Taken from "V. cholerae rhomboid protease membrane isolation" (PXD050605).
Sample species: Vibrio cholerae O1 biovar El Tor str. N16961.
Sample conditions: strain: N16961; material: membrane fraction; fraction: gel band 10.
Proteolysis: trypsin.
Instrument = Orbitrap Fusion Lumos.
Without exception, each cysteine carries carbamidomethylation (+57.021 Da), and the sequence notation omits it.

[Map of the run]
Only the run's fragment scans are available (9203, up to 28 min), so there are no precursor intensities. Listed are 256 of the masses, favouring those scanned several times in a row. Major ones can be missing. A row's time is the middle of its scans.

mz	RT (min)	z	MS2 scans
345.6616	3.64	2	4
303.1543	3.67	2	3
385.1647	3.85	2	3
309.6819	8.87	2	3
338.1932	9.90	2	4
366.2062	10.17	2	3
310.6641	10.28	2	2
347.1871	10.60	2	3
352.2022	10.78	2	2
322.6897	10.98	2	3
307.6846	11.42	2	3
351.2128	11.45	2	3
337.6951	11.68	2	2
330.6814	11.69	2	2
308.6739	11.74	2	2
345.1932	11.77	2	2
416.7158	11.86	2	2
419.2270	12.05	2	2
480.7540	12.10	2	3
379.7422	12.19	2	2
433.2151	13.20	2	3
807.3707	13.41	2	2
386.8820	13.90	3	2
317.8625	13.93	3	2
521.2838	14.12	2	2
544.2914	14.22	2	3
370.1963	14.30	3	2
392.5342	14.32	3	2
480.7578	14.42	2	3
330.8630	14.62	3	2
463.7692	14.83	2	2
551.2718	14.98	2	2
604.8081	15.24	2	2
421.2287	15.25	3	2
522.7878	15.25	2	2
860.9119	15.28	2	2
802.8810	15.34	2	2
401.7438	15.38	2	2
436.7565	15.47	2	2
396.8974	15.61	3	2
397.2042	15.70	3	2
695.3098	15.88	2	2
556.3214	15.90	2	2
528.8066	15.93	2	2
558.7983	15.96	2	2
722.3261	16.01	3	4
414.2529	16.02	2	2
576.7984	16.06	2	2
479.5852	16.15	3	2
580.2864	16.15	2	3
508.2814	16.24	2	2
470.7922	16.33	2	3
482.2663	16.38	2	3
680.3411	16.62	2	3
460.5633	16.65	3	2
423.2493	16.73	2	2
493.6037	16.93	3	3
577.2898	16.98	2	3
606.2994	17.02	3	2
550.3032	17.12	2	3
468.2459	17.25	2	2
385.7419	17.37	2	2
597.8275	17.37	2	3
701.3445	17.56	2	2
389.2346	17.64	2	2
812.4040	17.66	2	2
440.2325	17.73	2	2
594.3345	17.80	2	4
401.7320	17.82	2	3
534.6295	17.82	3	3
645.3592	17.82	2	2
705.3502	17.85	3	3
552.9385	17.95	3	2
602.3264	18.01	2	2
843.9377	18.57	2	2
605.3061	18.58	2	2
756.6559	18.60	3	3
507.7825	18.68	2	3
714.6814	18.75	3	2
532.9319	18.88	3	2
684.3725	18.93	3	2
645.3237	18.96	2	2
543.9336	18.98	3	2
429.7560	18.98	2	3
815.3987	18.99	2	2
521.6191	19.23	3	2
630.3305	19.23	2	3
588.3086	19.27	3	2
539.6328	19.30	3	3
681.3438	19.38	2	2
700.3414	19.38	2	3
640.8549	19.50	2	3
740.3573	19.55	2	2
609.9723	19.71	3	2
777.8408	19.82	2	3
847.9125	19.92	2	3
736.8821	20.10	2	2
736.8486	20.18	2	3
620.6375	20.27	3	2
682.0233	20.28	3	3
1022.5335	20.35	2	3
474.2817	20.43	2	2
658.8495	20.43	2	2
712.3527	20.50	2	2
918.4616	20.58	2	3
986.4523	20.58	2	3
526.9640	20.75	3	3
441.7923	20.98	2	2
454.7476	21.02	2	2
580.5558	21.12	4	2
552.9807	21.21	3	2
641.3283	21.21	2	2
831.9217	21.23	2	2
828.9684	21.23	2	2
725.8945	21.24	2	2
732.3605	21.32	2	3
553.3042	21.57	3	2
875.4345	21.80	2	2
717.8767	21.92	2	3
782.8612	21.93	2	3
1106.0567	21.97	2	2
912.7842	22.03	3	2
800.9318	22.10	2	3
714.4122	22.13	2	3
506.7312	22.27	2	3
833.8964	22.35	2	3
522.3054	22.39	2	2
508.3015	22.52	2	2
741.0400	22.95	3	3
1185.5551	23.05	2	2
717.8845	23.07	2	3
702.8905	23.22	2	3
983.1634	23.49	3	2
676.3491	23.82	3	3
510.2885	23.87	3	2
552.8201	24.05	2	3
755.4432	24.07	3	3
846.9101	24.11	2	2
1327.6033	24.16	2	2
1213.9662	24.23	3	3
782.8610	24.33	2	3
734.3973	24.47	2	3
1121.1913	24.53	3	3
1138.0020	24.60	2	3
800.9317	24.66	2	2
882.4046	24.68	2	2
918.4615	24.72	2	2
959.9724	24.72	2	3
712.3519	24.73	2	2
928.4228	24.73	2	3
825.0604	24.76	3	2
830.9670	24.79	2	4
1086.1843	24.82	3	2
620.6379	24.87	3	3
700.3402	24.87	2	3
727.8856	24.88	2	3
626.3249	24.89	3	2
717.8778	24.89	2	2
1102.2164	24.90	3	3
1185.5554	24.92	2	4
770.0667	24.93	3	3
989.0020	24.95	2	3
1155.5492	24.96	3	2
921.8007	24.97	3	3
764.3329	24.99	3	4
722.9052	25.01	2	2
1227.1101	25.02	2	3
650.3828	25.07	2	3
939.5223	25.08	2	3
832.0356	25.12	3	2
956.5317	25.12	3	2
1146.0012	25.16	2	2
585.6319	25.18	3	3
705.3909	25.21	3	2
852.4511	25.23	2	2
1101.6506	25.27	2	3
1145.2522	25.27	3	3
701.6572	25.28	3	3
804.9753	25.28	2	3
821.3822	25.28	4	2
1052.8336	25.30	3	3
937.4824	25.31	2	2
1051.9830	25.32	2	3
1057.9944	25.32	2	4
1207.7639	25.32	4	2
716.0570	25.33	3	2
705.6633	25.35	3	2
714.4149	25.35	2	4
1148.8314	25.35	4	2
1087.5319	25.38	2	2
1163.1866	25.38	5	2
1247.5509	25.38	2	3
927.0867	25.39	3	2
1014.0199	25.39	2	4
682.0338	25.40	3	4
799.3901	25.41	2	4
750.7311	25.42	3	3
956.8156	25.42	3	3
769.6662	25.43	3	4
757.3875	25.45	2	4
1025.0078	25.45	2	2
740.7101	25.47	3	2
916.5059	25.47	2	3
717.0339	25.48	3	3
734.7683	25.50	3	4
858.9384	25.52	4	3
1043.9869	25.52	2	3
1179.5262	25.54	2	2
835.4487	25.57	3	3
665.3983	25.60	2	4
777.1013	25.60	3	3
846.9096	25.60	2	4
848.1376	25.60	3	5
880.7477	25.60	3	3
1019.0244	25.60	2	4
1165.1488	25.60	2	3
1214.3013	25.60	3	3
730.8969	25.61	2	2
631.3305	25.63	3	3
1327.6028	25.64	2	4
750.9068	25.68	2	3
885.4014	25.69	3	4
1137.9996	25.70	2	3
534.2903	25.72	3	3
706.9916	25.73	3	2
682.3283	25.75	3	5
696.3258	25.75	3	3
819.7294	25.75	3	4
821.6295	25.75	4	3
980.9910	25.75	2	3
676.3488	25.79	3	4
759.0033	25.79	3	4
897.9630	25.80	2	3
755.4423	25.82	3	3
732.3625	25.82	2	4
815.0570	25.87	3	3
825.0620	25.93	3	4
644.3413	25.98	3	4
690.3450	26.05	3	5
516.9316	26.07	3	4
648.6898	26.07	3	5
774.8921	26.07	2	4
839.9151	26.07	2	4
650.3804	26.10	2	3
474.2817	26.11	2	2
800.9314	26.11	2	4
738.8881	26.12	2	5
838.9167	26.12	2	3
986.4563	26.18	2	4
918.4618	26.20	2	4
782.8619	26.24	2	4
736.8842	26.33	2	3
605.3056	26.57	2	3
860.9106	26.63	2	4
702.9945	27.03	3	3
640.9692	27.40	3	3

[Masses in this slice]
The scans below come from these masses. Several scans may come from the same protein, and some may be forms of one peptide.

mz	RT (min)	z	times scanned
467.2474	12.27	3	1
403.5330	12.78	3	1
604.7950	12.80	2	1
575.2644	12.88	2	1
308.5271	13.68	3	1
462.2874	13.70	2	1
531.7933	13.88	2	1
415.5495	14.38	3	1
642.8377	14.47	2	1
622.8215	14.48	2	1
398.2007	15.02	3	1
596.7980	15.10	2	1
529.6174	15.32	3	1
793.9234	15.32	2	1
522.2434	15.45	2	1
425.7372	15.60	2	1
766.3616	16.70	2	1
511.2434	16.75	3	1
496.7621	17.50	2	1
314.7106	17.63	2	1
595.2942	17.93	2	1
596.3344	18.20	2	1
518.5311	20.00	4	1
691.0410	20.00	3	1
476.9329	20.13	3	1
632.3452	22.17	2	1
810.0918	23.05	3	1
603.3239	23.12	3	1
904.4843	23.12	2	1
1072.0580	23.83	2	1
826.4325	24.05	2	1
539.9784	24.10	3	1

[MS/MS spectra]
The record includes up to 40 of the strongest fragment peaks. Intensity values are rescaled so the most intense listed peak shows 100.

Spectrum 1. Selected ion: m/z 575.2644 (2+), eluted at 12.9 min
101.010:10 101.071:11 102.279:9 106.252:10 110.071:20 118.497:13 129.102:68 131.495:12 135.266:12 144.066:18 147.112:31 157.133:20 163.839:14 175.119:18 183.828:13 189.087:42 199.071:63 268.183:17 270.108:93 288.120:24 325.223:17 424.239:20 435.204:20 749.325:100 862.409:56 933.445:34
Peak assignments: 101.07 is imm(Q), 129.10 is y1-H2O, 147.11 is y1, 189.09 is a2, 199.07 is b2-H2O, 270.11 is b3-H2O, 288.12 is b3, 435.20 is y3, 749.33 is y6, 862.41 is y7, 933.45 is y8
Possible peptides: {"DTALNEACQK": "almost certain"}
From: histidine kinase (VC_1084, Q9KT21)

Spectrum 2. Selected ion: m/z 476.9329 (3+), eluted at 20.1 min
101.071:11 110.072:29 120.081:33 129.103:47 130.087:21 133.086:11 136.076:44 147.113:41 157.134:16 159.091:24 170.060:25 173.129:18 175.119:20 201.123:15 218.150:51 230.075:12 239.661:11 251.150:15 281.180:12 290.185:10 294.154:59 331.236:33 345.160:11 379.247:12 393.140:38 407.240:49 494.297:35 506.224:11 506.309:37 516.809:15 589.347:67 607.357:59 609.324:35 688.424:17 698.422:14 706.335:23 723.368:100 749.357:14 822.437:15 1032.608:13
Peak assignments: 110.07 is imm(H), 129.10 is a2, 130.09 is y1-NH3, 136.08 is imm(Y), 147.11 is y1, 201.12 is y2-NH3, 218.15 is y2, 230.08 is int(ND), 251.15 is int(HI), 294.15 is b3, 331.24 is y3, 379.25 is a4, 393.14 is int(NDY), 407.24 is b4, 494.30 is y4, 506.22 is int(NDYL), 506.31 is b5, 589.35 is b6-H2O, 607.36 is b6, 609.32 is y5, 706.34 is y6-NH3, 723.37 is y6, 822.44 is y7
Possible peptides: {"GVHIVTVNDYLAK": "almost certain"}
From: Protein translocase subunit SecA (secA, Q9KPH4)

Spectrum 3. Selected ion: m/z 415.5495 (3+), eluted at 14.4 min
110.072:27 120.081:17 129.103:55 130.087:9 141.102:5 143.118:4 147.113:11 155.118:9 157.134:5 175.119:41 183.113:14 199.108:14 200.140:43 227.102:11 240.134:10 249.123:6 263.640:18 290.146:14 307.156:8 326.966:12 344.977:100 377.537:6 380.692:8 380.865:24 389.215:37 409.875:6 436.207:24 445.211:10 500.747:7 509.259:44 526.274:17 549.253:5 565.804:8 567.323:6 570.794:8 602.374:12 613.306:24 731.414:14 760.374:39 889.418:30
Peak assignments: 110.07 is imm(H), 120.08 is imm(F), 175.12 is y1, 200.14 is a2, 263.64 is y4++, 290.15 is y2, 307.16 is y5++, 377.54 is y9+++, 380.69 is y6++, 389.22 is y3, 409.88 is p-NH3+++, 436.21 is y7-H2O++, 445.21 is y7++, 500.75 is y8-NH3++, 509.26 is y8++, 526.27 is y4, 565.80 is y9++, 613.31 is y5, 760.37 is y6, 889.42 is y7
Possible peptides: {"NLKEFSHVDR": "almost certain"}
From: histidine kinase (VC_1084, Q9KT21)

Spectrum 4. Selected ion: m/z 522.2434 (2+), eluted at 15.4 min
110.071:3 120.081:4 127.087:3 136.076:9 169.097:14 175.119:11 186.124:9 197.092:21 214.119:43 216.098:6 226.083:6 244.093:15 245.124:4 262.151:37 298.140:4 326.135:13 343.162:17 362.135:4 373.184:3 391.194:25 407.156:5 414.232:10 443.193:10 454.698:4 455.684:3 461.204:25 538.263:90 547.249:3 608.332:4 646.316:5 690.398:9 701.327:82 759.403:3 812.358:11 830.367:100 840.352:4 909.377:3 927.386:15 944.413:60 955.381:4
Peak assignments: 120.08 is imm(F), 136.08 is imm(Y), 175.12 is y1, 186.12 is a2, 197.09 is b2-NH3, 214.12 is b2, 216.10 is int(NE-CO), 226.08 is int(NE-H2O), 244.09 is int(NE), 245.12 is y2-NH3, 262.15 is y2, 326.14 is b3-NH3, 343.16 is b3, 373.18 is y3-H2O, 391.19 is y3, 407.16 is int(NEY), 538.26 is y4, 701.33 is y5, 812.36 is y6-H2O, 830.37 is y6, 927.39 is y7-NH3, 944.41 is y7
Possible peptides: {"VNEYFESR": "almost certain"}
From: histidine kinase (VC_1084, Q9KT21)

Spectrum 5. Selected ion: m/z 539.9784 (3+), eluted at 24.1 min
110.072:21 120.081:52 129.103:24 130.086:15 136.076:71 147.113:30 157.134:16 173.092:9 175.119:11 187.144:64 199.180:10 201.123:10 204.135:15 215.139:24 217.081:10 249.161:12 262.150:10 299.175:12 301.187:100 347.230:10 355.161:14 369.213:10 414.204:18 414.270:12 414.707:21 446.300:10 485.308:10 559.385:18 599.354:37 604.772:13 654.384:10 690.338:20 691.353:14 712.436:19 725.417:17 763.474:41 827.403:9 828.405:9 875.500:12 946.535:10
Peak assignments: 129.10 is y1-H2O, 130.09 is y1-NH3, 136.08 is imm(Y), 147.11 is y1, 173.09 is int(TA), 187.14 is a2, 204.14 is y2, 215.14 is b2, 301.19 is y3, 369.21 is b4-H2O, 414.27 is y4, 485.31 is y5, 599.35 is y6, 654.38 is b7-H2O, 712.44 is y7, 725.42 is b8-H2O, 875.50 is y8, 946.54 is y9
Possible peptides: {"TLTATLAAYLNALPGK": "almost certain"}
From: Protein translocase subunit SecA (secA, Q9KPH4)

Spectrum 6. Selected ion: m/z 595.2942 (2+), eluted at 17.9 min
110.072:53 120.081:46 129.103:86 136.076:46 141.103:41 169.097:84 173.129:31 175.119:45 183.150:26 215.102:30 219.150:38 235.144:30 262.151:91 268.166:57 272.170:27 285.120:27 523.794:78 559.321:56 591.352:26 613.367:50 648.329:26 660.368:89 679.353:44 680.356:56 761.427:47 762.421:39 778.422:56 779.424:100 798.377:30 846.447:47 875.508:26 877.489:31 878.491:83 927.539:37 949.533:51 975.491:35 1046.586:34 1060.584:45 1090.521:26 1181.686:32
Peak assignments: 175.12 is y1, 215.10 is b2, 272.17 is y2, 559.32 is y5, 660.37 is y6, 846.45 is y7, 975.49 is y8, 1090.52 is y9
Possible peptides: {"VDEWTSTVPR": "almost certain"}
From: O-antigen ligase-related domain-containing protein (VC_0237, H9L4P0)

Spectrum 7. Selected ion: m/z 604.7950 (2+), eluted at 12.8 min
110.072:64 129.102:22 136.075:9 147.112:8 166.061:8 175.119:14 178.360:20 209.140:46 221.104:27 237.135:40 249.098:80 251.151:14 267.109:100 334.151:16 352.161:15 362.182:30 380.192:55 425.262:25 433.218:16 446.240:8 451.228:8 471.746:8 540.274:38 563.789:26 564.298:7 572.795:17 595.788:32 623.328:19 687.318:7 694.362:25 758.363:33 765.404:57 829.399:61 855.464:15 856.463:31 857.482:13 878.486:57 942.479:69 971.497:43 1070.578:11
Peak assignments: 110.07 is imm(H), 175.12 is y1, 249.10 is b2-H2O, 251.15 is int(HL), 267.11 is b2, 362.18 is b3-H2O, 380.19 is b3, 425.26 is y3, 433.22 is b4-H2O, 451.23 is b4, 471.75 is y8++, 540.27 is y9++, 572.80 is p-CH4SO++, 595.79 is p-H2O++, 623.33 is y5-CH4SO, 687.32 is y5, 694.36 is y6-CH4SO, 758.36 is y6, 765.40 is y7-CH4SO, 829.40 is y7, 878.49 is y8-CH4SO, 942.48 is y8
Possible peptides: {"EHLAAM(+15.99)DHLR": "almost certain"}
From: Protein translocase subunit SecA (secA, Q9KPH4)

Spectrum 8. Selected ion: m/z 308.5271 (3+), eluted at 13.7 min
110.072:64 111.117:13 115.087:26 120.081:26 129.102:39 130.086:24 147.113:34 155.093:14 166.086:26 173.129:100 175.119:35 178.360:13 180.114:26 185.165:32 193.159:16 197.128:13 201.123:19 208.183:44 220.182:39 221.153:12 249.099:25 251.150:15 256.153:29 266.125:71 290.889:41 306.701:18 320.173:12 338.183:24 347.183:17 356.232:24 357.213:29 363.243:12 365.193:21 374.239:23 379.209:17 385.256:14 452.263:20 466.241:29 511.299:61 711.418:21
Peak assignments: 110.07 is imm(H), 129.10 is y1-H2O, 130.09 is y1-NH3, 147.11 is y1, 185.17 is a2, 256.15 is y4++, 320.17 is int(SIH-H2O), 338.18 is int(SIH), 356.23 is y3-H2O, 357.21 is y3-NH3, 365.19 is int(HQV), 374.24 is y3, 379.21 is int(IHQ), 466.24 is int(SIHQ), 511.30 is y4, 711.42 is y6
Possible peptides: {"VLSIHQVK": "almost certain"}
From: Ubiquinone biosynthesis protein UbiU (ubiU, Q9KU71)

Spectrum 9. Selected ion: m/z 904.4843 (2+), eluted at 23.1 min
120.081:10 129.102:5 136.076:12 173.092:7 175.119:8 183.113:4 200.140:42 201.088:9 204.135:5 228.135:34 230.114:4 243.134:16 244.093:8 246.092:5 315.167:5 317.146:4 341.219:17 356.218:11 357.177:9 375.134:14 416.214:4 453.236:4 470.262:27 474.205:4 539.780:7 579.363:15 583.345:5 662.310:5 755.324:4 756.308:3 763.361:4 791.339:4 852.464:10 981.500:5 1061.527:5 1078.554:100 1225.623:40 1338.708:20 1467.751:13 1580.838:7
Peak assignments: 120.08 is imm(F), 136.08 is imm(Y), 175.12 is y1, 200.14 is a2, 228.14 is b2, 243.13 is int(LE), 341.22 is b3, 356.22 is int(ILE), 453.24 is b4-NH3, 470.26 is b4, 539.78 is y9++, 579.36 is y4, 583.35 is b5, 852.46 is y7, 981.50 is y8, 1061.53 is y9-NH3, 1078.55 is y9, 1225.62 is y10, 1338.71 is y11, 1467.75 is y12, 1580.84 is y13
Possible peptides: {"NILELFPESADYLKR": "almost certain"}
From: histidine kinase (VC_1084, Q9KT21)

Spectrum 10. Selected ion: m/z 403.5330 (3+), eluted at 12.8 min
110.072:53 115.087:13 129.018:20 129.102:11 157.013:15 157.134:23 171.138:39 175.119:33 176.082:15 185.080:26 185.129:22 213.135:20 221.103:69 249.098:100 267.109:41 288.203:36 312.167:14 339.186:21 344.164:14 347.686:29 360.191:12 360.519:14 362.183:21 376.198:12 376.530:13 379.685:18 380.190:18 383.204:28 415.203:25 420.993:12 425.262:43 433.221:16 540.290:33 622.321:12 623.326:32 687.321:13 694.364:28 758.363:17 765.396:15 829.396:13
Same neutral mass as scan 7, in a different charge state and at about the same time. The peaks in common include scan 7's b2, b3, y1, y3, y5, y6 and y7.
Peak assignments: 110.07 is imm(H), 157.13 is int(LA-CO), 175.12 is y1, 185.13 is int(LA), 213.14 is y3++, 249.10 is b2-H2O, 267.11 is b2, 288.20 is y2, 312.17 is y5-CH4SO++, 344.16 is y5++, 347.69 is y6-CH4SO++, 360.52 is y9+++, 362.18 is b3-H2O, 379.69 is y6++, 380.19 is b3, 383.20 is y7-CH4SO++, 415.20 is y7++, 425.26 is y3, 433.22 is b4-H2O, 540.29 is y4, 623.33 is y5-CH4SO, 687.32 is y5, 694.36 is y6-CH4SO, 758.36 is y6, 765.40 is y7-CH4SO, 829.40 is y7
Possible peptides: {"EHLAAM(+15.99)DHLR": "almost certain"}
From: Protein translocase subunit SecA (secA, Q9KPH4)

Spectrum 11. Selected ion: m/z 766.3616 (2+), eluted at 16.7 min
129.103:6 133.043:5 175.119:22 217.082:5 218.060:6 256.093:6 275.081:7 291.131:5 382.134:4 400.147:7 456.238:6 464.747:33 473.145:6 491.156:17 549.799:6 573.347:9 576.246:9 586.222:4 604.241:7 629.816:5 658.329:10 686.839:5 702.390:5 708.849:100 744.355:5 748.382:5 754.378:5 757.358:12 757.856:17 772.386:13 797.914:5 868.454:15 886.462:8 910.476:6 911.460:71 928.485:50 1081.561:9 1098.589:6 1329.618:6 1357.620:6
Peak assignments: 133.04 is imm(C(cam)), 175.12 is y1, 217.08 is b2, 218.06 is int(GC), 256.09 is b3-H2O, 275.08 is int(GCG), 456.24 is y7-NH3++, 464.75 is y7++, 473.15 is b5-H2O, 491.16 is b5, 549.80 is y9++, 573.35 is y4, 576.25 is a6, 604.24 is b6, 629.82 is y10++, 658.33 is y11++, 702.39 is y5, 708.85 is y12++, 754.38 is int(PEEIRE), 757.36 is p-H2O++, 757.86 is p-NH3++, 910.48 is y7-H2O, 911.46 is y7-NH3, 928.49 is y7, 1081.56 is y9-NH3, 1098.59 is y9
Possible peptides: {"DTGCGIPEEIRER": "about even", "DTGCGIPEELRER": "about even"}
From: histidine kinase (VC_1084, Q9KT21)

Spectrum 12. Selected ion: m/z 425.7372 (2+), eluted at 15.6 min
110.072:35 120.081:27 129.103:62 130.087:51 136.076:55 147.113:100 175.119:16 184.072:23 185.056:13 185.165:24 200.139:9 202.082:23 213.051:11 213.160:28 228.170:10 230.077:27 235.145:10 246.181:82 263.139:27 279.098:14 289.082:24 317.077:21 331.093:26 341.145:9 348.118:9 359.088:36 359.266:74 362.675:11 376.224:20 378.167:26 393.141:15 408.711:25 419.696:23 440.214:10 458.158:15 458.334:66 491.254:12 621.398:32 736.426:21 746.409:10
Peak assignments: 129.10 is y1-H2O, 130.09 is y1-NH3, 136.08 is imm(Y), 147.11 is y1, 185.17 is int(VI-CO), 202.08 is a2, 213.05 is b2-NH3, 213.16 is int(VI), 228.17 is y2-H2O, 230.08 is b2, 235.15 is int(YV-CO), 246.18 is y2, 263.14 is int(YV), 279.10 is int(DY), 359.27 is y3, 376.22 is int(YVI), 378.17 is int(DYV), 393.14 is b3, 458.33 is y4, 491.25 is int(DYVI), 621.40 is y5, 736.43 is y6
Possible peptides: {"NDYVIVK": "almost certain"}
From: histidine kinase (VC_1084, Q9KT21)

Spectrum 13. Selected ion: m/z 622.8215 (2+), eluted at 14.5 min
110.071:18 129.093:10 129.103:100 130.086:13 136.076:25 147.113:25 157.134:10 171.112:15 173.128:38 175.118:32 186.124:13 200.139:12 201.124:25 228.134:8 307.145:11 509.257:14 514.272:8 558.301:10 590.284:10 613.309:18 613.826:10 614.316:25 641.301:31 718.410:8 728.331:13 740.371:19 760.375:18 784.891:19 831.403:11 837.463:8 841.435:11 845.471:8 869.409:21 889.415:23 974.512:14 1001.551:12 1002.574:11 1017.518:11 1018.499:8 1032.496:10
The same neutral mass as scan 3, in a different charge state and at about the same time. Recurring here: that scan's y1, y5, y6, y7 and y8++.
Peak assignments: 110.07 is imm(H), 175.12 is y1, 200.14 is a2, 228.13 is b2, 509.26 is y8++, 613.31 is y5, 613.83 is p-H2O++, 614.32 is p-NH3++, 760.38 is y6, 889.42 is y7, 1017.52 is y8
Possible peptides: {"NLKEFSHVDR": "almost certain"}
From: histidine kinase (VC_1084, Q9KT21)

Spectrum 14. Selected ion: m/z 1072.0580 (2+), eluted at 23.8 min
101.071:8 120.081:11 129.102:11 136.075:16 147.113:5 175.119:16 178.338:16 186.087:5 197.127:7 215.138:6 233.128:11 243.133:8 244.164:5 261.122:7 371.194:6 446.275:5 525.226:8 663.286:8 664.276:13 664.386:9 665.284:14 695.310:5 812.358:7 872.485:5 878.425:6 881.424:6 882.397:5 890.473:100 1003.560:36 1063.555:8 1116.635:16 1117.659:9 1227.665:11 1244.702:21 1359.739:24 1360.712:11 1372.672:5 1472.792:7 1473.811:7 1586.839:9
Peak assignments: 101.07 is imm(Q), 120.08 is imm(F), 175.12 is y1, 186.09 is int(QG), 215.14 is a2, 243.13 is b2, 371.19 is b3, 446.28 is y4, 664.39 is y6, 882.40 is b8-NH3, 890.47 is y8, 1003.56 is y9, 1063.56 is p-NH3++, 1116.64 is y10, 1227.67 is y11-NH3, 1244.70 is y11, 1359.74 is y12, 1472.79 is y13, 1586.84 is y14
Possible peptides: {"IEQGENLDQLLPEAFATVR": "almost certain"}
From: Protein translocase subunit SecA (secA, Q9KPH4)

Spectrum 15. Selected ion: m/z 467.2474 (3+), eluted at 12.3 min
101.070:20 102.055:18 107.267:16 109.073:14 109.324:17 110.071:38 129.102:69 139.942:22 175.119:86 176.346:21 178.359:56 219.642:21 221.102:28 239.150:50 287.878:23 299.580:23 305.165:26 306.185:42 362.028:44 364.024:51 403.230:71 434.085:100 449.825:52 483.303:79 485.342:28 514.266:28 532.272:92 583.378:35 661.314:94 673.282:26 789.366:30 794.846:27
Peak assignments: 101.07 is imm(Q), 102.06 is imm(E), 175.12 is y1, 239.15 is b2-NH3, 306.19 is b5++, 403.23 is y3, 483.30 is b4, 514.27 is y4-H2O, 532.27 is y4, 661.31 is y5, 789.37 is y6
Possible peptides: {"VRVQQQEEVER": "almost certain"}
From: Protein translocase subunit SecA (secA, Q9KPH4)

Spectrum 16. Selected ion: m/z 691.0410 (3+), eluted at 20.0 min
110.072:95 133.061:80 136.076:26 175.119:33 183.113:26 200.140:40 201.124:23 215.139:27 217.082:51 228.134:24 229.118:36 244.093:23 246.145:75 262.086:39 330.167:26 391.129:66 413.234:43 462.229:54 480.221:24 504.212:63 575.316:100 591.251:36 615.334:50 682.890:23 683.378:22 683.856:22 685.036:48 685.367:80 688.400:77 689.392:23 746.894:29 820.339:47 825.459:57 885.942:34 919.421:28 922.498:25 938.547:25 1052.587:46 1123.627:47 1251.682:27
Peak assignments: 110.07 is imm(H), 175.12 is y1, 200.14 is a2, 228.13 is b2, 244.09 is int(DQ), 413.23 is y7++, 462.23 is y4, 480.22 is b4, 575.32 is y5, 591.25 is b5-NH3, 615.33 is y17+++, 682.89 is y13++, 685.04 is p-H2O+++, 685.37 is p-NH3+++, 688.40 is y6, 825.46 is y7, 922.50 is y17++, 938.55 is y8, 1052.59 is y10, 1123.63 is y11, 1251.68 is y12
Possible peptides: {"QVHDQVLQAGGLHIIGTER": "almost certain"}
From: Protein translocase subunit SecA (secA, Q9KPH4)

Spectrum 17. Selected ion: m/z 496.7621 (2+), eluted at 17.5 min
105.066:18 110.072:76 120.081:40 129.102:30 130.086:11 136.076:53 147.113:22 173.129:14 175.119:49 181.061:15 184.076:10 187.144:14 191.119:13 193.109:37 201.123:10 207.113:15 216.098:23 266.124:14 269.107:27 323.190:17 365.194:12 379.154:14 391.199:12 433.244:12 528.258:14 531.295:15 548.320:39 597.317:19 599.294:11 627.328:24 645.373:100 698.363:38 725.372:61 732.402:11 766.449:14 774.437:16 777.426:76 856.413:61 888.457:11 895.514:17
Peak assignments: 120.08 is imm(F), 175.12 is y1, 216.10 is b2, 323.19 is y5-H2O++, 645.37 is y5-H2O, 777.43 is y7, 888.46 is y8-NH3
Possible peptides: {"SQGGEFVLR": "highly likely"}
From: Glutamate--tRNA ligase (gltX, P0C6Q1)
Another precursor seems to contribute: AGHVYVAM(+15.99)PPLYR (3+), giving 266.12 is b3, 365.19 is b4, 528.26 is b5, 548.32 is y4, 627.33 is b6, 698.36 is b7

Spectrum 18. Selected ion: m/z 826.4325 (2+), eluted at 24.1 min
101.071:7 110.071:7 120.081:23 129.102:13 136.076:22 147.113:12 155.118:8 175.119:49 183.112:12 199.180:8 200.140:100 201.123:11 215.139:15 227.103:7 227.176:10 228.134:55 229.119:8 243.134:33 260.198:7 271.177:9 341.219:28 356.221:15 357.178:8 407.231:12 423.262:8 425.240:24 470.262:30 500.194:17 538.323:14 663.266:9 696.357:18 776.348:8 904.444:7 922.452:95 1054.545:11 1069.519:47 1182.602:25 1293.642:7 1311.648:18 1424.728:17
Compared with scan 9, this peptide measures about 156.10 Da lighter. Shared peaks include scan 9's b2, b3 and b4. Moved by the same mass: scan 9's y4 to 423.26 (y3 here), y7 to 696.36 (y6 here), y9 to 922.45 (y8 here), y10 to 1069.52 (y9 here), y11 to 1182.60 (y10 here).
Peak assignments: 120.08 is imm(F), 129.10 is y1-H2O, 136.08 is imm(Y), 147.11 is y1, 199.18 is int(IL-CO), 200.14 is a2, 215.14 is int(LE-CO), 227.10 is int(PE), 227.18 is int(IL), 228.13 is b2, 243.13 is int(LE), 260.20 is y2, 341.22 is b3, 356.22 is int(ILE), 423.26 is y3, 470.26 is b4, 663.27 is int(PESADY), 696.36 is y6, 904.44 is y8-H2O, 922.45 is y8, 1069.52 is y9, 1182.60 is y10, 1293.64 is y11-H2O, 1311.65 is y11, 1424.73 is y12
Possible peptides: {"NILELFPESADYLK": "almost certain"}
From: histidine kinase (VC_1084, Q9KT21)

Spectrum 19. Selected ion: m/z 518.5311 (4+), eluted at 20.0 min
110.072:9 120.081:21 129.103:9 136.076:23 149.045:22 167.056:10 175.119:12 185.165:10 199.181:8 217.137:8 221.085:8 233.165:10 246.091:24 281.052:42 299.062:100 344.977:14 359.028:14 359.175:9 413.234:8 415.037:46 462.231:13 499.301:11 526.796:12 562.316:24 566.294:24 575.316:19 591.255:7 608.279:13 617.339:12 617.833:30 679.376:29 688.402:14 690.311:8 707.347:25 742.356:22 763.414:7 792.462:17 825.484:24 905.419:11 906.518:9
The same neutral mass as scan 16, in a different charge state and at about the same time. The peaks in common include that scan's y1, y4, y5, y6 and y7++.
Peak assignments: 110.07 is imm(H), 175.12 is y1, 413.23 is y7++, 462.23 is y4, 526.80 is y10++, 562.32 is y11++, 575.32 is y5, 591.26 is b5-NH3, 608.28 is b5, 617.34 is y12-H2O++, 617.83 is y12-NH3++, 688.40 is y6, 707.35 is b6
Possible peptides: {"QVHDQVLQAGGLHIIGTER": "almost certain"}
From: Protein translocase subunit SecA (secA, Q9KPH4)
Another precursor seems to contribute: MNILGYAQK (2+), giving 246.09 is b2, 359.18 is b3, 566.29 is y5, 679.38 is y6, 792.46 is y7

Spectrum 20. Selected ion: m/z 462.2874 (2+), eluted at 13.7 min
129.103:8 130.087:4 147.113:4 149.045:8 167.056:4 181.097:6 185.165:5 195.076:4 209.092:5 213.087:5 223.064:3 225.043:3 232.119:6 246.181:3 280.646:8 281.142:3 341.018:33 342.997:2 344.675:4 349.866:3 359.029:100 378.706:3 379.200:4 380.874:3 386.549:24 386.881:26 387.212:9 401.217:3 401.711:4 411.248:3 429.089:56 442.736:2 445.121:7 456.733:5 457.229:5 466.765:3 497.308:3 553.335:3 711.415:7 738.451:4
Peak assignments: 129.10 is y1-H2O, 130.09 is y1-NH3, 147.11 is y1, 185.17 is a2, 246.18 is y2, 711.42 is y6
Possible peptides: {"VLSIHQVK": "highly likely"}
From: Ubiquinone biosynthesis protein UbiU (ubiU, Q9KU71)

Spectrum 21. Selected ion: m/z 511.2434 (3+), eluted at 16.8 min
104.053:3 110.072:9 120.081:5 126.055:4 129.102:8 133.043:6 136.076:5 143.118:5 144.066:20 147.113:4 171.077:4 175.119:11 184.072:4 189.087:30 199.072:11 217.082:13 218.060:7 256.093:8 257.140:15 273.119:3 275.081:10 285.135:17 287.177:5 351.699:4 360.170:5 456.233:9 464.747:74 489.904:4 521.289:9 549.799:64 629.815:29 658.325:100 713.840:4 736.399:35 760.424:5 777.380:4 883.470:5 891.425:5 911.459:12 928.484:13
Peak assignments: 133.04 is imm(C(cam)), 175.12 is y1, 189.09 is a2, 199.07 is b2-H2O, 217.08 is b2, 218.06 is int(GC), 256.09 is b3-H2O, 275.08 is int(GCG), 287.18 is y4++, 351.70 is y5++, 456.23 is y7-NH3++, 464.75 is y7++, 521.29 is y8++, 549.80 is y9++, 629.82 is y10++, 658.33 is y11++, 911.46 is y7-NH3, 928.48 is y7
Possible peptides: {"DTGCGIPEEIRER": "about even", "DTGCGIPEELRER": "about even"}
From: histidine kinase (VC_1084, Q9KT21)

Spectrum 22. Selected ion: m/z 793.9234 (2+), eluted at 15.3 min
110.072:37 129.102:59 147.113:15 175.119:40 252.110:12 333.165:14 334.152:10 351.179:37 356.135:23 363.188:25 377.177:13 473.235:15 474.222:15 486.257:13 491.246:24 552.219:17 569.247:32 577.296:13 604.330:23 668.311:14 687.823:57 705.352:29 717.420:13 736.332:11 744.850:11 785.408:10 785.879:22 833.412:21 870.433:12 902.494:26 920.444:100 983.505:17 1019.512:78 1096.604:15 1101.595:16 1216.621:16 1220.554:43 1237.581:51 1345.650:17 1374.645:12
Peak assignments: 129.10 is y1-H2O, 147.11 is y1, 363.19 is y3, 473.24 is y4-H2O, 474.22 is y4-NH3, 486.26 is b4, 491.25 is y4, 604.33 is y5, 717.42 is y6, 785.41 is p-NH3++, 870.43 is b8, 902.49 is y8, 1096.60 is b10, 1101.60 is y10, 1216.62 is y11, 1345.65 is y12
Possible peptides: {"KLEDAQGQLIQSEK": "almost certain"}
From: histidine kinase (VC_1084, Q9KT21)

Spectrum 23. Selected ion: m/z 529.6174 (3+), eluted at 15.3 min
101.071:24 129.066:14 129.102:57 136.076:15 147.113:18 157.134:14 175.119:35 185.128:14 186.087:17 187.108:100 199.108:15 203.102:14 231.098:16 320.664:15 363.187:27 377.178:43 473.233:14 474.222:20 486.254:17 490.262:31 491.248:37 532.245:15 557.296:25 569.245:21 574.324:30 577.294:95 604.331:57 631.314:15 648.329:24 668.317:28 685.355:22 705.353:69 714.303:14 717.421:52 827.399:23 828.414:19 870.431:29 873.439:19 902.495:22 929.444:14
The same neutral mass as scan 22, in a different charge state and at about the same time. Shared peaks include that scan's b4, b8, y1, y3, y4, y5, y6 and y8.
Peak assignments: 101.07 is imm(Q), 129.10 is y1-H2O, 147.11 is y1, 363.19 is y3, 473.23 is y4-H2O, 474.22 is y4-NH3, 486.25 is b4, 491.25 is y4, 557.30 is b5, 604.33 is y5, 668.32 is b6-NH3, 685.36 is b6, 717.42 is y6, 870.43 is b8, 902.50 is y8
Possible peptides: {"KLEDAQGQLIQSEK": "almost certain"}
From: histidine kinase (VC_1084, Q9KT21)

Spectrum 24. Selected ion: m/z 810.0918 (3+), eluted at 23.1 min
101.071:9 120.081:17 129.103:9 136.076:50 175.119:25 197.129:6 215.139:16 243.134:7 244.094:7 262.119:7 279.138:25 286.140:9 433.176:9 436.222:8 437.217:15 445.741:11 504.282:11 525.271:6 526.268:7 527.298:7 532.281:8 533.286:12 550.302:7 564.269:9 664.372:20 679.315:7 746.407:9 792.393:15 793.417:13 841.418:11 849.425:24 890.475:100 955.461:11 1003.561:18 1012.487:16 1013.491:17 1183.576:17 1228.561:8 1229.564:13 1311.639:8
Peak assignments: 101.07 is a1, 120.08 is imm(F), 175.12 is y1, 215.14 is int(IE-CO), 243.13 is int(IE), 244.09 is int(EN), 445.74 is y8++, 526.27 is b9-NH3++, 527.30 is b4, 664.37 is y6, 793.42 is y7, 841.42 is b7, 890.48 is y8, 955.46 is b8, 1003.56 is y9, 1183.58 is b10, 1311.64 is b11
Possible peptides: {"QRIEQGENLDQLLPEAFATVR with an M+1 precursor": "almost certain"}
From: Protein translocase subunit SecA (secA, Q9KPH4)

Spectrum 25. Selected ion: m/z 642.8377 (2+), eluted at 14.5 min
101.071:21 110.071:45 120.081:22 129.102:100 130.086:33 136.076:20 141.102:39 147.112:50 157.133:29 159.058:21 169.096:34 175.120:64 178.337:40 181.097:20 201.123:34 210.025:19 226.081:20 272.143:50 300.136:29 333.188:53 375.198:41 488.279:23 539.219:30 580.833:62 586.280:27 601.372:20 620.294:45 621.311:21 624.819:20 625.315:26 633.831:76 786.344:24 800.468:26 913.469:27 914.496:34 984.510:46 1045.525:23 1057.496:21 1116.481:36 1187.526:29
Peak assignments: 101.07 is a1, 175.12 is y1, 226.08 is b2-NH3, 375.20 is y3, 488.28 is y4, 539.22 is b5-NH3, 601.37 is y5, 633.83 is p-H2O++, 800.47 is y7, 914.50 is y8
Possible peptides: {"QNQNAQLIAER": "almost certain"}
From: DNA recombination protein RmuC homolog (rmuC, Q9KVQ7)

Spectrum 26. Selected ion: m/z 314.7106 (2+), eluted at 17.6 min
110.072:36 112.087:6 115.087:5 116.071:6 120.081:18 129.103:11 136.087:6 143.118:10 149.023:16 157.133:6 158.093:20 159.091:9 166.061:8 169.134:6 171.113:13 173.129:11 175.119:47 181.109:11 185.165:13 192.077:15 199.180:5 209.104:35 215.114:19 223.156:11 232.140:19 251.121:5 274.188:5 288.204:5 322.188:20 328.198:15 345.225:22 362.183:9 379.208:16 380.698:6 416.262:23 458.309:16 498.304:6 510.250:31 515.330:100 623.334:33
Peak assignments: -
Possible peptides: not identified

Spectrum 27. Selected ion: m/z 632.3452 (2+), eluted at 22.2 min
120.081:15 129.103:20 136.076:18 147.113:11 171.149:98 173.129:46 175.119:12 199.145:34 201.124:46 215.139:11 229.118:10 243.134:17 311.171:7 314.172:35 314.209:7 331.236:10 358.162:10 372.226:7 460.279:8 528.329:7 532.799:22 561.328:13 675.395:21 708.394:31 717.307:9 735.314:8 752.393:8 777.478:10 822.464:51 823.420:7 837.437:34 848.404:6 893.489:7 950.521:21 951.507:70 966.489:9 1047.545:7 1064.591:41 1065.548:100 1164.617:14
Peak assignments: 120.08 is imm(F), 129.10 is y1-H2O, 147.11 is y1, 171.15 is a2, 199.15 is b2, 201.12 is y2-NH3, 215.14 is int(LE-CO), 229.12 is int(DL), 243.13 is int(LE), 314.17 is b3, 314.21 is y3-NH3, 331.24 is y3, 358.16 is int(DLE), 460.28 is y4, 561.33 is y5, 708.39 is y6, 837.44 is y7, 950.52 is y8, 1047.55 is y9-H2O, 1065.55 is y9, 1164.62 is y10
Possible peptides: {"VVDLEFTELAK": "almost certain"}
From: Uncharacterized protein (VC_0381, Q9KUX7)

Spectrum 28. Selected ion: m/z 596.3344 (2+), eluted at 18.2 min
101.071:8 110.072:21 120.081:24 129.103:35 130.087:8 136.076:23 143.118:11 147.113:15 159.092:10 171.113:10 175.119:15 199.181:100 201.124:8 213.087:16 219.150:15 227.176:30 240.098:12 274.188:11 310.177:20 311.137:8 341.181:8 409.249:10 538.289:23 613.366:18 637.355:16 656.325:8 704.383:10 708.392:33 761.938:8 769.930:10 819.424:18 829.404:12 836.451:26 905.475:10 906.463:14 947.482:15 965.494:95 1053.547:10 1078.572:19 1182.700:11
Peak assignments: 101.07 is imm(Q), 129.10 is y1-H2O, 130.09 is y1-NH3, 136.08 is imm(Y), 143.12 is int(AV-CO), 147.11 is y1, 171.11 is int(AV), 199.18 is a2, 227.18 is b2, 310.18 is y2, 409.25 is y3, 538.29 is y4, 637.36 is y5, 708.39 is y6, 819.42 is y7-NH3, 836.45 is y7, 947.48 is y8-H2O, 965.49 is y8, 1078.57 is y9
Possible peptides: {"IIEQAVEVYK": "almost certain"}
From: Protein translocase subunit SecA (secA, Q9KPH4)

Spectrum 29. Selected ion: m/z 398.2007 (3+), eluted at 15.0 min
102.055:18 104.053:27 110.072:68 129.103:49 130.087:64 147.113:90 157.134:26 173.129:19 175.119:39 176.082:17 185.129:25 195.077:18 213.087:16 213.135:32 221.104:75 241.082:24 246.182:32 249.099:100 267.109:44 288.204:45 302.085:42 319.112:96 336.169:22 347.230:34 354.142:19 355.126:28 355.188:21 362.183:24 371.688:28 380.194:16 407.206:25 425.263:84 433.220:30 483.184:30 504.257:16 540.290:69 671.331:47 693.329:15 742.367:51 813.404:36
Relative to scan 7, the neutral mass is about 16.00 Da lighter. Shared peaks include scan 7's b2, b3, y1 and y3. Moved by the same mass: scan 7's y5 to 671.33, y6 to 742.37, y7 to 813.40.
Peak assignments: 102.06 is a1, 104.05 is imm(M), 110.07 is imm(H), 157.13 is int(LA-CO), 175.12 is y1, 185.13 is int(LA), 213.14 is y3++, 249.10 is b2-H2O, 267.11 is b2, 288.20 is y2, 336.17 is y5++, 355.19 is y9+++, 362.18 is b3-H2O, 371.69 is y6++, 380.19 is b3, 407.21 is y7++, 425.26 is y3, 433.22 is b4-H2O, 504.26 is b5-H2O, 540.29 is y4, 671.33 is y5, 742.37 is y6, 813.40 is y7
Possible peptides: {"EHLAAMDHLR": "almost certain"}
From: Protein translocase subunit SecA (secA, Q9KPH4)

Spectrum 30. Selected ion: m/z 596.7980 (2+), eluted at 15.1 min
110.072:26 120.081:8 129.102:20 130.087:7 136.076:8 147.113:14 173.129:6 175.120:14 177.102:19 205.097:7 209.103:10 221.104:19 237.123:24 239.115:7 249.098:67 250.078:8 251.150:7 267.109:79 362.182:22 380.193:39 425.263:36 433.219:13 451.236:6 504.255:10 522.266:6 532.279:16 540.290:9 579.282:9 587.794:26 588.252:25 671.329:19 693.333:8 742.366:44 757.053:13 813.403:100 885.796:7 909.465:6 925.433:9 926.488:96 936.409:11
Same neutral mass as scan 29, in a different charge state and at about the same time. The peaks in common include that scan's b2, b3, y1, y3, y4, y5, y6 and y7.
Peak assignments: 110.07 is imm(H), 175.12 is y1, 239.12 is a2, 249.10 is b2-H2O, 251.15 is int(HL), 267.11 is b2, 362.18 is b3-H2O, 380.19 is b3, 425.26 is y3, 433.22 is b4-H2O, 504.26 is b5-H2O, 522.27 is b5, 532.28 is y9++, 540.29 is y4, 587.79 is p-H2O++, 671.33 is y5, 742.37 is y6, 813.40 is y7, 909.47 is y8-NH3, 926.49 is y8
Possible peptides: {"EHLAAMDHLR": "almost certain"}
From: Protein translocase subunit SecA (secA, Q9KPH4)

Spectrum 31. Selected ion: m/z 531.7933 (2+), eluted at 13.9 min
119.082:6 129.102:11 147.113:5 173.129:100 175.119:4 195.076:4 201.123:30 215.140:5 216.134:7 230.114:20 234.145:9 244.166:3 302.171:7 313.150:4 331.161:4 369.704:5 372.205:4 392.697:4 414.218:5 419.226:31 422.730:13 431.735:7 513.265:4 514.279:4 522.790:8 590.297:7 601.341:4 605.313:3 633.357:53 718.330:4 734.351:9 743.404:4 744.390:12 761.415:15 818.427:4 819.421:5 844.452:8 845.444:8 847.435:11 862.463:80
Peak assignments: 129.10 is y1-H2O, 147.11 is y1, 173.13 is a2, 201.12 is b2, 215.14 is int(IT), 216.13 is y2-H2O, 230.11 is int(TQ), 234.15 is y2, 302.17 is b3, 313.15 is int(TQT-H2O), 331.16 is int(TQT), 372.21 is y7-H2O++, 419.23 is y4, 422.73 is y8-H2O++, 431.74 is y8++, 513.27 is b5-H2O, 522.79 is p-H2O++, 633.36 is y6, 743.40 is y7-H2O, 744.39 is y7-NH3, 761.42 is y7, 844.45 is y8-H2O, 845.44 is y8-NH3, 862.46 is y8
Possible peptides: {"SITQTIGQSK": "almost certain"}
From: histidine kinase (VC_1084, Q9KT21)

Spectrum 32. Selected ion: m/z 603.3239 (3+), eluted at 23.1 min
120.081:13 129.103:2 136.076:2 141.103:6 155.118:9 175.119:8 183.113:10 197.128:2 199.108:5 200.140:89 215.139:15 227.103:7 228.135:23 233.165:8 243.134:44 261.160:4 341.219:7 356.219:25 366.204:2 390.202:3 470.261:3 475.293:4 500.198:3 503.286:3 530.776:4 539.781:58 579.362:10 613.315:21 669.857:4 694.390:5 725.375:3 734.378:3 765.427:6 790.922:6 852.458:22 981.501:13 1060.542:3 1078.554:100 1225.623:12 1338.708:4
The same neutral mass as scan 9, in a different charge state and at about the same time. Shared peaks include that scan's y1, y4, y7, y8, y9, y9++, y10 and y11.
Peak assignments: 120.08 is imm(F), 136.08 is imm(Y), 175.12 is y1, 199.11 is int(PE-CO), 200.14 is a2, 215.14 is int(LE-CO), 227.10 is int(PE), 228.14 is b2, 233.17 is int(LF-CO), 243.13 is int(LE), 261.16 is int(LF), 341.22 is b3, 356.22 is int(ILE), 390.20 is int(ELF), 470.26 is b4, 500.20 is int(PESAD), 503.29 is int(LELF), 530.78 is y9-H2O++, 539.78 is y9++, 579.36 is y4, 613.32 is y10++, 669.86 is y11++, 694.39 is y5, 725.38 is y12-H2O++, 734.38 is y12++, 765.43 is y6, 790.92 is y13++, 852.46 is y7, 981.50 is y8, 1060.54 is y9-H2O, 1078.55 is y9, 1225.62 is y10, 1338.71 is y11
Possible peptides: {"NILELFPESADYLKR": "almost certain"}
From: histidine kinase (VC_1084, Q9KT21)

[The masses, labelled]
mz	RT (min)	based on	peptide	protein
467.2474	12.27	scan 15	VRVQQQEEVER	secA
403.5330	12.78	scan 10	EHLAAM(+15.99)DHLR	secA
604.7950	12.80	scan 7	EHLAAM(+15.99)DHLR	secA
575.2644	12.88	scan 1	DTALNEACQK	histidine kinase (Q9KT21)
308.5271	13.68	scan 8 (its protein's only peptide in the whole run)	VLSIHQVK	ubiU (rests on one peptide)
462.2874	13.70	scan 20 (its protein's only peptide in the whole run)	VLSIHQVK	ubiU (rests on one peptide)
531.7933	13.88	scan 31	SITQTIGQSK	histidine kinase (Q9KT21)
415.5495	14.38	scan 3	NLKEFSHVDR	histidine kinase (Q9KT21)
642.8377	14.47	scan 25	QNQNAQLIAER	rmuC
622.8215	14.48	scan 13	NLKEFSHVDR	histidine kinase (Q9KT21)
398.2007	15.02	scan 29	EHLAAMDHLR	secA
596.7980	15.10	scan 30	EHLAAMDHLR	secA
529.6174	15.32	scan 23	KLEDAQGQLIQSEK	histidine kinase (Q9KT21)
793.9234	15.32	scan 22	KLEDAQGQLIQSEK	histidine kinase (Q9KT21)
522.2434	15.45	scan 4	VNEYFESR	histidine kinase (Q9KT21)
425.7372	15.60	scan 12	NDYVIVK	histidine kinase (Q9KT21)
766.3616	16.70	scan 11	DTGCGIPEEIRER (I or L uncertain)	histidine kinase (Q9KT21)
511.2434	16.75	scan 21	DTGCGIPEEIRER (I or L uncertain)	histidine kinase (Q9KT21)
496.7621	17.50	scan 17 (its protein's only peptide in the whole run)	SQGGEFVLR	gltX (rests on one peptide)
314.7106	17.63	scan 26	unlabelled	-
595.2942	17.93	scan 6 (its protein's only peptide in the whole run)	VDEWTSTVPR	O-antigen ligase-related domain-containing protein (H9L4P0) (rests on one peptide)
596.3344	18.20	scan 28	IIEQAVEVYK	secA
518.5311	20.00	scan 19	QVHDQVLQAGGLHIIGTER	secA
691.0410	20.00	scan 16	QVHDQVLQAGGLHIIGTER	secA
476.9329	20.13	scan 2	GVHIVTVNDYLAK	secA
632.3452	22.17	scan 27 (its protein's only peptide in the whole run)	VVDLEFTELAK	Uncharacterized protein (Q9KUX7) (rests on one peptide)
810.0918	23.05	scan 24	QRIEQGENLDQLLPEAFATVR with an M+1 precursor	secA
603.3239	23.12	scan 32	NILELFPESADYLKR	histidine kinase (Q9KT21)
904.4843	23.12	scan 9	NILELFPESADYLKR	histidine kinase (Q9KT21)
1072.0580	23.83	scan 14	IEQGENLDQLLPEAFATVR	secA
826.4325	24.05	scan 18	NILELFPESADYLK	histidine kinase (Q9KT21)
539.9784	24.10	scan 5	TLTATLAAYLNALPGK	secA

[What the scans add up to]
- Scans 1, 3, 4, 9, 11, 12, 13, 18, 21, 22, 23, 31 and 32: 9 peptides of histidine kinase (VC_1084, Q9KT21). These scans cover residues 24-38, 50-64, 158-171, 213-232, 266-275 and 361-373 of its 439 residues.
- Scans 2, 5, 7, 10, 14, 15, 16, 19, 24, 28, 29 and 30: 8 peptides of Protein translocase subunit SecA (secA, Q9KPH4). These scans cover residues 52-72, 109-137, 544-562, 739-748, 777-786 and 829-839 of its 903 residues.